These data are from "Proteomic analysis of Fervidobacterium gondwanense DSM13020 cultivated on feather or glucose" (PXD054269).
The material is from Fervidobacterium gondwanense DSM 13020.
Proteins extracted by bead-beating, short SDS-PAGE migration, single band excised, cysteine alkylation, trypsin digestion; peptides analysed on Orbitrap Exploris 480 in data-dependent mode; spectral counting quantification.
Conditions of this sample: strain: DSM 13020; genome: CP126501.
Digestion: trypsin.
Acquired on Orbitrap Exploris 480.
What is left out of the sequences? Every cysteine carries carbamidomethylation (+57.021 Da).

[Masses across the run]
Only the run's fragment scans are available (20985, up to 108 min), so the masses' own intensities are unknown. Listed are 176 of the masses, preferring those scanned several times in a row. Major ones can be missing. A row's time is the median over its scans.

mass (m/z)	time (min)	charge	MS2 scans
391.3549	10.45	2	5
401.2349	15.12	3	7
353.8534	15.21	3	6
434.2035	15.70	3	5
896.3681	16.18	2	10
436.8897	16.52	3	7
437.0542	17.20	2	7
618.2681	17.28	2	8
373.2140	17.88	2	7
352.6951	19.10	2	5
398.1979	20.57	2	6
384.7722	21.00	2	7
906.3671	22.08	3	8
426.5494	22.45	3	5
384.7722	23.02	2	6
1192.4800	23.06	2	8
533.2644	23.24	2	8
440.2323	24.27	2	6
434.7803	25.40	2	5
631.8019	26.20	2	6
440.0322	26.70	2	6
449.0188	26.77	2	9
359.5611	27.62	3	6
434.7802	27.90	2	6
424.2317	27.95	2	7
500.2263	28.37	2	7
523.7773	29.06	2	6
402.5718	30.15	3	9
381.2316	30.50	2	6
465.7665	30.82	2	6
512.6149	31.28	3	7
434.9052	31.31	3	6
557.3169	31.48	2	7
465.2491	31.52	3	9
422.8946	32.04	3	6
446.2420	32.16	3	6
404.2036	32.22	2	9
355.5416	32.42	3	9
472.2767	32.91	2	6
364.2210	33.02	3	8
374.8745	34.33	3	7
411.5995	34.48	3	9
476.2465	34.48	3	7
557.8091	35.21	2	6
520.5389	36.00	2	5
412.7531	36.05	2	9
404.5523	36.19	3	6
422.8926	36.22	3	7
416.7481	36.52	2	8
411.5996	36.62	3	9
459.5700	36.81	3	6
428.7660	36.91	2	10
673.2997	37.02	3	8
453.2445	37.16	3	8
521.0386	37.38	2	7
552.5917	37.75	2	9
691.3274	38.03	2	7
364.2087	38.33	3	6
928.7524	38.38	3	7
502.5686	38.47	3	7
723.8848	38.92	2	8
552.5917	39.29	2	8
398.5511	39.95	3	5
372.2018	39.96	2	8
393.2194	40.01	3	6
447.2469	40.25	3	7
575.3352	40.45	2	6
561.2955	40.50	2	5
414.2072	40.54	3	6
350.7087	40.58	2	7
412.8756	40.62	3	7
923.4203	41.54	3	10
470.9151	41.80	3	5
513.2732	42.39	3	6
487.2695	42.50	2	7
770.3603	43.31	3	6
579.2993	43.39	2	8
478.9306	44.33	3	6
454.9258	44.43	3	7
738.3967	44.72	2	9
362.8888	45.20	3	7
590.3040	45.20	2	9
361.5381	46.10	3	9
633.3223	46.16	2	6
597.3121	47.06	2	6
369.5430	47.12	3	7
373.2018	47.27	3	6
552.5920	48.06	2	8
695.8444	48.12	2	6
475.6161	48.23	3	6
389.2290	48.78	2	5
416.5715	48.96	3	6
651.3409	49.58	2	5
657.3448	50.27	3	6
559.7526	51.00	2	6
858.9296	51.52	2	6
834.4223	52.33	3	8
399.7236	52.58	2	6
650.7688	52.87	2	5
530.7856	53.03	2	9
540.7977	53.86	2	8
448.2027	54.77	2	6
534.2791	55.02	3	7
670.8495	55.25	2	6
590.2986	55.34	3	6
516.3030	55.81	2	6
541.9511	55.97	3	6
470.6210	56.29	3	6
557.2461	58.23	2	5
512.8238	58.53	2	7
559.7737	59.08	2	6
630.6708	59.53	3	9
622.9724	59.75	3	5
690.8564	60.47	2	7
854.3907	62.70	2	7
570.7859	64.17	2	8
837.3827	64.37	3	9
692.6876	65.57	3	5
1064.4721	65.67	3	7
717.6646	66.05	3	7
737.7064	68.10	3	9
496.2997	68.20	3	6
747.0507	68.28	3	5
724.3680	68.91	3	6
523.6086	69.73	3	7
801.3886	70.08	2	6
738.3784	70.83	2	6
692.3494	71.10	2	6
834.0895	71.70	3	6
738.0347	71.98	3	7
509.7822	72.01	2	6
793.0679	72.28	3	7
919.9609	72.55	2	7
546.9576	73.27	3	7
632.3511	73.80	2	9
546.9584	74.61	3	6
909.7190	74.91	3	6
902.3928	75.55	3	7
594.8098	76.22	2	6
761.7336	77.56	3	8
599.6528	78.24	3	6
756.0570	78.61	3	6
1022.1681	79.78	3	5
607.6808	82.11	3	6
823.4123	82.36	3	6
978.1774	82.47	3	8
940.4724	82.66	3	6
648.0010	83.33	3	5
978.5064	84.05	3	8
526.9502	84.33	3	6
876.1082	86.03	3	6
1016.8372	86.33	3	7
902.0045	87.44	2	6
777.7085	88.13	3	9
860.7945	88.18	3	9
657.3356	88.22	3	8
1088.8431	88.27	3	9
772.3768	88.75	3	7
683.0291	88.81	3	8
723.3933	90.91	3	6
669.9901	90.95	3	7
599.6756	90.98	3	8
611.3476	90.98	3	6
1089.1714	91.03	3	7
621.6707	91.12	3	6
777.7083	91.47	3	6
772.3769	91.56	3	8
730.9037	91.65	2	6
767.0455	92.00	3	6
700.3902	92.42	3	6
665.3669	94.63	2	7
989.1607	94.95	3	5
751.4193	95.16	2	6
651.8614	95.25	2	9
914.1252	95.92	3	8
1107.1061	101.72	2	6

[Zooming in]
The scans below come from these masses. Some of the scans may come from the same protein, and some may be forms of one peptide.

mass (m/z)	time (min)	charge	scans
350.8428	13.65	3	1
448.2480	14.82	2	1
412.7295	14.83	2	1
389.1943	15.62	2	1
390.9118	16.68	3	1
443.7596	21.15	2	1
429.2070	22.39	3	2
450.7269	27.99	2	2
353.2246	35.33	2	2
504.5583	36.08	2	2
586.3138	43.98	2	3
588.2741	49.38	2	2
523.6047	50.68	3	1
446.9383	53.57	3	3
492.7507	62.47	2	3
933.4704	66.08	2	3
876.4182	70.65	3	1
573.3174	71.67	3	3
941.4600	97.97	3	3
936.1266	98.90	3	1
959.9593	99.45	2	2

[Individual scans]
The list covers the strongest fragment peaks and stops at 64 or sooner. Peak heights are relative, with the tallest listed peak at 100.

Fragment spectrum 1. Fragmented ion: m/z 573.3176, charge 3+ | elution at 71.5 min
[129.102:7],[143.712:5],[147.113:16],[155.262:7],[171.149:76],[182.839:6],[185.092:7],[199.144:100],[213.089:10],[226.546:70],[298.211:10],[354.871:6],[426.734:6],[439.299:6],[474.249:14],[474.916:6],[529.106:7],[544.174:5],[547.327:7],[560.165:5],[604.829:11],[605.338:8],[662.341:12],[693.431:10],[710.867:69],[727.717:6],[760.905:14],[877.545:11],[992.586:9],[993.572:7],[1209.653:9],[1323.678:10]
Proposed sequence: VVVPDSEDALKAFTVK - 99%
Peaks accounted for:
129.10 → y1-H2O
147.11 → y1
171.15 → a2
185.09 → internal-PD-CO
199.14 → b2
213.09 → internal-PD
298.21 → b3
474.25 → y13³⁺
547.33 → y5-H2O
604.83 → y11²⁺
662.34 → y12²⁺
693.43 → y6
710.87 → y13²⁺
877.55 → y8
992.59 → y9
1323.68 → y12

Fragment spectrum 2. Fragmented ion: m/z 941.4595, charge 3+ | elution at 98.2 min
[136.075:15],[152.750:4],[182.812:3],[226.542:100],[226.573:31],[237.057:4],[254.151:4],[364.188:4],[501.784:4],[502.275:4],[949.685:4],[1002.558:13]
Proposed sequence: SLYYAIGVDVDQDYM(ox)APGVVLTSAMK - 60%
Peaks accounted for:
136.08 → imm. Y
364.19 → b3
501.78 → y10²⁺
1002.56 → y10

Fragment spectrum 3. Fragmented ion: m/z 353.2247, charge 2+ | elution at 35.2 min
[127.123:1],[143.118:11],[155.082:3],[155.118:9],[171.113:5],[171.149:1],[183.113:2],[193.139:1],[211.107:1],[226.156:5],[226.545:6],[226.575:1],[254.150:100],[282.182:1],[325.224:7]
Proposed sequence: no peptide assigned

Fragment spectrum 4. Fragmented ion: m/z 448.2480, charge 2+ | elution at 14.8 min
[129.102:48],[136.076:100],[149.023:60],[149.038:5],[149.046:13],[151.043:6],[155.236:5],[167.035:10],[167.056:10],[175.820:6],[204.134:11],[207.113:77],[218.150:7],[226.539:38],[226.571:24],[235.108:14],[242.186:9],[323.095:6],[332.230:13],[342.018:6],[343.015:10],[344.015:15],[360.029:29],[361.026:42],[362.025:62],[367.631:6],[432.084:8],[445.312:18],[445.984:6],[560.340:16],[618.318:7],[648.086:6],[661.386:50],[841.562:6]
Proposed sequence: AYTDLKGK - 99%
Peaks accounted for:
129.10 → y1-H2O
136.08 → imm. Y
204.13 → y2
207.11 → a2
235.11 → b2
332.23 → y3
445.31 → y4
560.34 → y5
661.39 → y6

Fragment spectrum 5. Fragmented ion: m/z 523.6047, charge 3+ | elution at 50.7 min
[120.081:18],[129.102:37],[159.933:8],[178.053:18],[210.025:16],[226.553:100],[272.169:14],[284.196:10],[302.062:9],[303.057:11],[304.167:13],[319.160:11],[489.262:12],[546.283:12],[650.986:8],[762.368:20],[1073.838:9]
Proposed sequence: FKAIM(ox)VTDTGGLGDK - 90%
Peaks accounted for:
120.08 → imm. F
129.10 → y1-H2O
304.17 → b5²⁺
319.16 → y3
489.26 → y5
546.28 → y6
762.37 → y8

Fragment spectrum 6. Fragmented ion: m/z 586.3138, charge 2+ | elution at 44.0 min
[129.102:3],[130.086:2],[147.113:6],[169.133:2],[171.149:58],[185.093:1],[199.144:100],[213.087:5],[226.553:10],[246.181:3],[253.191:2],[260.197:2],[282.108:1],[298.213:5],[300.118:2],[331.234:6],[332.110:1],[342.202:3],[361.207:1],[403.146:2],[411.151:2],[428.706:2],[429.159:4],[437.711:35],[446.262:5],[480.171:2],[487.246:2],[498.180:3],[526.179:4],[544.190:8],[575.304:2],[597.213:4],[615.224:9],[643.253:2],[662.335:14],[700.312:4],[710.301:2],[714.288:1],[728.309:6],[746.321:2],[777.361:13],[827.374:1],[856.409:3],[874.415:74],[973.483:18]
Against scan 1, the neutral mass is about 546.32 Da lighter. The peaks in common include that scan's b2, b3 and y1. Moved by the same mass, divided by the ion's charge: scan 1's y8 to 331.23 (y3 here), y9 to 446.26 (y4 here), y12 to 777.36 (y7 here), y13²⁺ to 437.71 (y8²⁺ here).
Proposed sequence: VVVPDSEDALK - 99%
Peaks accounted for:
129.10 → y1-H2O
130.09 → y1-NH3
147.11 → y1
171.15 → a2
185.09 → internal-PD-CO
199.14 → b2
213.09 → internal-PD
260.20 → y2
282.11 → internal-PDS-H2O
298.21 → b3
300.12 → internal-PDS
331.23 → y3
332.11 → internal-DSE
403.15 → internal-SEDA
428.71 → y8-H2O²⁺
429.16 → internal-PDSE
437.71 → y8²⁺
446.26 → y4
487.25 → y9²⁺
544.19 → internal-PDSED
575.30 → y5
615.22 → internal-PDSEDA
662.34 → y6
777.36 → y7
856.41 → y8-H2O
874.42 → y8
973.48 → y9

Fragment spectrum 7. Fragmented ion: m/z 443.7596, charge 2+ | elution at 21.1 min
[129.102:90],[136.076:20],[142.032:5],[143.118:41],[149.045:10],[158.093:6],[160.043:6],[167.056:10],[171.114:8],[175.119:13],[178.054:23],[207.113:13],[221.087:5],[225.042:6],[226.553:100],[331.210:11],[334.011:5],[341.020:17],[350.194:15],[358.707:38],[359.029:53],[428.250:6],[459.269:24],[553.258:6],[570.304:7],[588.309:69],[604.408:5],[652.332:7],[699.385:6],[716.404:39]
Proposed sequence: GLKEQGVR - 99%
Peaks accounted for:
143.12 → a2
158.09 → y1-NH3
171.11 → b2
175.12 → y1
331.21 → y3
350.19 → y6-NH3²⁺
358.71 → y6²⁺
428.25 → b4
459.27 → y4
570.30 → y5-H2O
588.31 → y5
699.39 → y6-NH3
716.40 → y6

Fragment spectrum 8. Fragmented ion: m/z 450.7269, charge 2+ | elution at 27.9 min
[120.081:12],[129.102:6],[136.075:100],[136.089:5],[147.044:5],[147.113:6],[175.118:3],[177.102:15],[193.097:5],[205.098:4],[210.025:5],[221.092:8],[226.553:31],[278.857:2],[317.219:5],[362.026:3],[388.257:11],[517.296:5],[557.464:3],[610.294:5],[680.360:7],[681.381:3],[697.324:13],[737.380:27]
Proposed sequence: YGYEAGIK - 99%
Peaks accounted for:
129.10 → y1-H2O
136.08 → imm. Y
147.11 → y1
193.10 → a2
221.09 → b2
317.22 → y3
388.26 → y4
517.30 → y5
680.36 → y6
737.38 → y7

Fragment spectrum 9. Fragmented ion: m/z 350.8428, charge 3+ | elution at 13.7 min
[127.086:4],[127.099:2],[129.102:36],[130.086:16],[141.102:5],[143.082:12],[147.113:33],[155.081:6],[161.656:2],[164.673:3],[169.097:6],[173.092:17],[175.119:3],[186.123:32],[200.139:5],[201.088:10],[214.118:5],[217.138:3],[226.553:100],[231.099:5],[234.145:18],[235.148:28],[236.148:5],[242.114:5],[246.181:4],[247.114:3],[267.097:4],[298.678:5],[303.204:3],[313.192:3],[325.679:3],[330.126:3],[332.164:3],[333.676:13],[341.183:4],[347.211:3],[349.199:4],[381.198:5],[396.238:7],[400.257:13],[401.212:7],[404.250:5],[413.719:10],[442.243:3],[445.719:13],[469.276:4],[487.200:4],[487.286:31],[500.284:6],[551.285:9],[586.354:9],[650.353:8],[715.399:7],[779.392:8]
Proposed sequence: AAEEVM(ox)KEK - 99%
Peaks accounted for:
129.10 → y1-H2O
130.09 → y1-NH3
143.08 → b2
147.11 → y1
325.68 → y5²⁺
381.20 → y6-H2O²⁺
404.25 → y3
445.72 → y7-H2O²⁺
487.29 → y4-CH4SO
551.29 → y4
586.35 → y5-CH4SO
650.35 → y5
715.40 → y6-CH4SO
779.39 → y6

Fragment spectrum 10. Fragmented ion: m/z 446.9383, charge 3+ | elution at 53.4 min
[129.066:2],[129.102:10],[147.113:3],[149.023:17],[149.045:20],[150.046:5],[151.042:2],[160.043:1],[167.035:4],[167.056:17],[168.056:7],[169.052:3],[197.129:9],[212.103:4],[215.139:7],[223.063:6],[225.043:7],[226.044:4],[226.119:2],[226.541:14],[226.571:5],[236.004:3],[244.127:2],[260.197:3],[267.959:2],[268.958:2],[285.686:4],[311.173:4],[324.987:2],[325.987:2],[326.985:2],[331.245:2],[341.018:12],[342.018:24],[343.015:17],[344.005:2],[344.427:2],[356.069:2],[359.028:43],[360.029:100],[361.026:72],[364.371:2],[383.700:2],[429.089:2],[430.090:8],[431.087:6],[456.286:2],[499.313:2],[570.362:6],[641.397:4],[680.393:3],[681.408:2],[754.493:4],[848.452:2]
Proposed sequence: EIVDKLAPNVLK - 90%
Peaks accounted for:
129.10 → y1-H2O
147.11 → y1
215.14 → a2
260.20 → y2
285.69 → y5²⁺
456.29 → y4-NH3
499.31 → y9²⁺
570.36 → y5
641.40 → y6
680.39 → b6-H2O
754.49 → y7

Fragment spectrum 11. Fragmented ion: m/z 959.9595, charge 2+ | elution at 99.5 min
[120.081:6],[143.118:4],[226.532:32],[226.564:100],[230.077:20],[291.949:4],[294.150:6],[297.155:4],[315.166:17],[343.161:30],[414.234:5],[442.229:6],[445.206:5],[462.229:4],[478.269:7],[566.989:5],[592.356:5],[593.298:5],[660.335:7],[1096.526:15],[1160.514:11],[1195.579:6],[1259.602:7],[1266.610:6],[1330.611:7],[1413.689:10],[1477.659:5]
Proposed sequence: DGGIVFAVGFMMTDALM(ox)K - 99%
Peaks accounted for:
120.08 → imm. F
230.08 → b3
294.15 → y2
315.17 → a4
343.16 → b4
414.23 → a5
442.23 → b5
478.27 → y4
593.30 → y5
660.34 → b7
1160.51 → y10
1195.58 → y11-CH4SO
1330.61 → y12
1413.69 → y13-CH4SO

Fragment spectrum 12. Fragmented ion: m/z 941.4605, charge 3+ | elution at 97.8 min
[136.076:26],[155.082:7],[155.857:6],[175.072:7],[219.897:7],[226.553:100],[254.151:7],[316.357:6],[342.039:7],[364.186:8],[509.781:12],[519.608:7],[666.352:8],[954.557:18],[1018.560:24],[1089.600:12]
Proposed sequence: SLYYAIGVDVDQDYMAPGVVLTSAM(ox)K - 60%
Peaks accounted for:
136.08 → imm. Y
254.15 → internal-PGV
364.19 → b3
509.78 → y10²⁺
666.35 → y6
954.56 → y10-CH4SO
1018.56 → y10
1089.60 → y11

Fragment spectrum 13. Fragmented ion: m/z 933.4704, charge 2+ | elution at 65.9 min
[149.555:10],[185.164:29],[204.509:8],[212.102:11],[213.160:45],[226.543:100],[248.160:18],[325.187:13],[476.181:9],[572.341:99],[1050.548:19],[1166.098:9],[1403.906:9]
Proposed sequence: VIMSQEQSDYIPNLTK - 90%
Peaks accounted for:
185.16 → a2
212.10 → internal-PN
213.16 → b2
248.16 → y2
325.19 → internal-IPN
476.18 → internal-MSQE
572.34 → y5
1050.55 → y9

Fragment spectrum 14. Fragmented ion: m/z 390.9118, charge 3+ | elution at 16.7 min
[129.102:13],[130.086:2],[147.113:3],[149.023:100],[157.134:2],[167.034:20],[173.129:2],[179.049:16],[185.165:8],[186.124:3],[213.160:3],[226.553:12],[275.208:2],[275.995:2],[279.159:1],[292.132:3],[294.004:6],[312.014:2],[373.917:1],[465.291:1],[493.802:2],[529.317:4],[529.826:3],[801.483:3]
Proposed sequence: LAGKGLENIKK - 90%
Peaks accounted for:
129.10 → y1-H2O
130.09 → y1-NH3
147.11 → y1
157.13 → a2
275.21 → y2
465.29 → y8²⁺
493.80 → y9²⁺
529.32 → y10²⁺
801.48 → y7

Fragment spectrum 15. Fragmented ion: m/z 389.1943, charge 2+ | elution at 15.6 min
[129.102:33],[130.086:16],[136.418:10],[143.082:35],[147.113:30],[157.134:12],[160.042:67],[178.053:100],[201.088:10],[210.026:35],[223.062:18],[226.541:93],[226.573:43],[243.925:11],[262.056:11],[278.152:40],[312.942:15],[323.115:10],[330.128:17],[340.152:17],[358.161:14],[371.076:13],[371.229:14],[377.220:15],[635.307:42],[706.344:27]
Compared with scan 9, this peptide measures about 273.13 Da lighter. The peaks in common include that scan's b2 and y1. Shifted by that mass: that scan's y4 to 278.15 (y2 here), y5 to 377.22 (y3 here).
Proposed sequence: AAEEVMK - 99%
Peaks accounted for:
129.10 → y1-H2O
130.09 → y1-NH3
143.08 → b2
147.11 → y1
278.15 → y2
330.13 → internal-AEE
340.15 → internal-EEV-H2O
358.16 → internal-EEV
377.22 → y3
635.31 → y5
706.34 → y6

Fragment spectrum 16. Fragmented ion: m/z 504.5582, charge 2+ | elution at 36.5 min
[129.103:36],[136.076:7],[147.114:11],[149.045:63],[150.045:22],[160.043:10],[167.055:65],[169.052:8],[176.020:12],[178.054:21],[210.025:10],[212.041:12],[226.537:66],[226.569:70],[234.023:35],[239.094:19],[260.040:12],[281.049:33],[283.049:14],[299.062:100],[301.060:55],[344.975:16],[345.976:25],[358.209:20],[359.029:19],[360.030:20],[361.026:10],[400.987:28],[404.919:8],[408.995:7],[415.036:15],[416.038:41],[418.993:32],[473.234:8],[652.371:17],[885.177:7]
Proposed sequence: no peptide assigned

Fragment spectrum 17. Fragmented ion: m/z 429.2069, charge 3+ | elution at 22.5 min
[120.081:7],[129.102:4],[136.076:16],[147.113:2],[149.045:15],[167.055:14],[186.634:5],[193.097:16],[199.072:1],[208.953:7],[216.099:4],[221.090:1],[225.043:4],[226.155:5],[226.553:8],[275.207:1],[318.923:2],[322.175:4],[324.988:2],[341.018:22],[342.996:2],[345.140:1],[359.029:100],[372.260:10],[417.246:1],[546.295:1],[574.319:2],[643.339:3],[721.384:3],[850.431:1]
Proposed sequence: GYTNEFSDPKK - 99%
Peaks accounted for:
120.08 → imm. F
129.10 → y1-H2O
136.08 → imm. Y
147.11 → y1
186.63 → y3²⁺
193.10 → a2
221.09 → b2
275.21 → y2
345.14 → internal-TNE
372.26 → y3
574.32 → y5
721.38 → y6
850.43 → y7

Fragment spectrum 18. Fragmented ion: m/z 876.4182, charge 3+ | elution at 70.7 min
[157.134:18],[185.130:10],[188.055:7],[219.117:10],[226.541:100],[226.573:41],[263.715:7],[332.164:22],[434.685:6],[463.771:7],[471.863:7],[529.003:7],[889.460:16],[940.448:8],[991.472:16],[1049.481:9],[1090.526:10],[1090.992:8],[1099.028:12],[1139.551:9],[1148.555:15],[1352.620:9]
Proposed sequence: AIM(ox)VTDTGGLGDKSFNDGTWAGIER - 90%
Peaks accounted for:
157.13 → a2
185.13 → b2
332.16 → b3
889.46 → y8
940.45 → y18²⁺
1090.53 → y21-NH3²⁺
1099.03 → y21²⁺
1139.55 → y22-H2O²⁺
1148.56 → y22²⁺
1352.62 → y12

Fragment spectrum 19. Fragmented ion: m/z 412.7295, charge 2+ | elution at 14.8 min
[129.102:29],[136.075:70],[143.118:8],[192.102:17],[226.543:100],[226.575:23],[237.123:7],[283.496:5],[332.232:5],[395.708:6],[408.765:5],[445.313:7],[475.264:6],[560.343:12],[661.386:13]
Against scan 4, this peptide measures about 71.04 Da lighter. Recurring here: that scan's y3, y4, y5 and y6.
Proposed sequence: YTDLKGK - 95%
Peaks accounted for:
129.10 → y1-H2O
136.08 → imm. Y
237.12 → a2
332.23 → y3
445.31 → y4
560.34 → y5
661.39 → y6

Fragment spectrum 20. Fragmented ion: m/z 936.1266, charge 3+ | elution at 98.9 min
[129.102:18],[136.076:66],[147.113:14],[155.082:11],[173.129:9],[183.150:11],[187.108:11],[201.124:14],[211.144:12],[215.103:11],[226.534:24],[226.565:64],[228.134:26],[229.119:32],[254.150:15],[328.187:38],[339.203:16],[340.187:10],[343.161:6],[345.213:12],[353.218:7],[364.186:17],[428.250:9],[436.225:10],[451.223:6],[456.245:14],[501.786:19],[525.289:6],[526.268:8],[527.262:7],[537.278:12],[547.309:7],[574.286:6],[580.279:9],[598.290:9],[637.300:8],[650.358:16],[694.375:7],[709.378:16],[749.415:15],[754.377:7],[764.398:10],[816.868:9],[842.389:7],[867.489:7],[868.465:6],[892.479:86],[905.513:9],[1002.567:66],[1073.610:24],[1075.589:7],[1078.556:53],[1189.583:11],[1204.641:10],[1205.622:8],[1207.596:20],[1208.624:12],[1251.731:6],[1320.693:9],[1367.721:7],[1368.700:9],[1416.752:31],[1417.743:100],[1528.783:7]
Proposed sequence: SLYYAIGVDVDQDYMAPGVVLTSAMK - 99%
Peaks accounted for:
129.10 → y1-H2O
136.08 → imm. Y
147.11 → y1
173.13 → a2
201.12 → b2
254.15 → internal-PGV
343.16 → internal-VDQ
353.22 → internal-PGVV
364.19 → b3
436.23 → y4
501.79 → y10²⁺
537.28 → y5
580.28 → b5-H2O
598.29 → b5
650.36 → y6
749.42 → y7
905.51 → y9
1002.57 → y10
1073.61 → y11
1204.64 → y12
1367.72 → y13
Probably mixed in: IDVQPLQWPTFLDATK (2+), giving b2 229.12, b3 328.19, b4 456.25, y5 547.31, y6 694.38, y8 892.48, y9 1078.56, y12 1416.75

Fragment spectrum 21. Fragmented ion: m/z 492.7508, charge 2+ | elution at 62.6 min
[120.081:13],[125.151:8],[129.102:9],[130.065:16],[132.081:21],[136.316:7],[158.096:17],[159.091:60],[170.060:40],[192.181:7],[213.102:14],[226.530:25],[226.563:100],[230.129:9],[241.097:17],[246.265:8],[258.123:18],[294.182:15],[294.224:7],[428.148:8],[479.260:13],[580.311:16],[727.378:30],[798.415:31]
Proposed sequence: WAFTGQFK - 99%
Peaks accounted for:
120.08 → imm. F
129.10 → y1-H2O
159.09 → imm. W
230.13 → a2
258.12 → b2
294.18 → y2
479.26 → y4
580.31 → y5
727.38 → y6
798.42 → y7

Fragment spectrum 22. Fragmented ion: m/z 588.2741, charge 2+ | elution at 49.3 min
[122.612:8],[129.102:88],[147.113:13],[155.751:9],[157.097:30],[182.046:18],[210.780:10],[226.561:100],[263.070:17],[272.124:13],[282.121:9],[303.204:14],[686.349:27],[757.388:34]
Proposed sequence: GVDM(ox)AGYYGVK - 99%
Peaks accounted for:
129.10 → a2
147.11 → y1
157.10 → b2
263.07 → internal-DM(ox)
272.12 → b3
303.20 → y3
686.35 → y6
757.39 → y7

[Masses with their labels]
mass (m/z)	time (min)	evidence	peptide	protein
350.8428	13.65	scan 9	AAEEVM(ox)KEK	Nucleoside-binding protein (A0A1M7RVM2)
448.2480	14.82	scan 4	AYTDLKGK	Nucleoside-binding protein (A0A1M7RVM2)
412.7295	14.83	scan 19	YTDLKGK	Nucleoside-binding protein (A0A1M7RVM2)
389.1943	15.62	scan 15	AAEEVMK	Nucleoside-binding protein (A0A1M7RVM2)
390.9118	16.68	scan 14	LAGKGLENIKK	Nucleoside-binding protein (A0A1M7RVM2)
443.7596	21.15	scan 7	GLKEQGVR	Nucleoside-binding protein (A0A1M7RVM2)
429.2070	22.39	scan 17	GYTNEFSDPKK	Nucleoside-binding protein (A0A1M7RVM2)
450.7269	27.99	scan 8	YGYEAGIK	Nucleoside-binding protein (A0A1M7RVM2)
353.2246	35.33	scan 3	unknown	-
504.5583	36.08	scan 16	unknown	-
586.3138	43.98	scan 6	VVVPDSEDALK	Nucleoside-binding protein (A0A1M7RVM2)
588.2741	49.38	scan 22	GVDM(ox)AGYYGVK	Nucleoside-binding protein (A0A1M7RVM2)
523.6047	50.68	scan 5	FKAIM(ox)VTDTGGLGDK	Nucleoside-binding protein (A0A1M7RVM2)
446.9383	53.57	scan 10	EIVDKLAPNVLK	Nucleoside-binding protein (A0A1M7RVM2)
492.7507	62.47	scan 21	WAFTGQFK	Nucleoside-binding protein (A0A1M7RVM2)
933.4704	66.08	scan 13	VIMSQEQSDYIPNLTK	Nucleoside-binding protein (A0A1M7RVM2)
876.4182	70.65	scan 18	AIM(ox)VTDTGGLGDKSFNDGTWAGIER	Nucleoside-binding protein (A0A1M7RVM2)
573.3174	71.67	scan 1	VVVPDSEDALKAFTVK	Nucleoside-binding protein (A0A1M7RVM2)
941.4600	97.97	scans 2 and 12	SLYYAIGVDVDQDYM(ox)APGVVLTSAMK (uncertain)	Nucleoside-binding protein (A0A1M7RVM2), if the peptide is right
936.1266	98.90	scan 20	SLYYAIGVDVDQDYMAPGVVLTSAMK	Nucleoside-binding protein (A0A1M7RVM2)
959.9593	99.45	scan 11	DGGIVFAVGFMMTDALM(ox)K	Nucleoside-binding protein (A0A1M7RVM2)

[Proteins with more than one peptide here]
- Scans 1, 4, 5, 6, 7, 8, 9, 10, 11, 13, 14, 15, 17, 18, 19, 20, 21 and 22: 18 peptides of Nucleoside-binding protein (SAMN02745226_00224, A0A1M7RVM2). These scans cover residues 20-46, 57-99, 166-181, 188-198, 236-246, 253-297, 304-311, 320-331 and 345-360 of its 366 residues. Scans 2 and 12 may belong here too.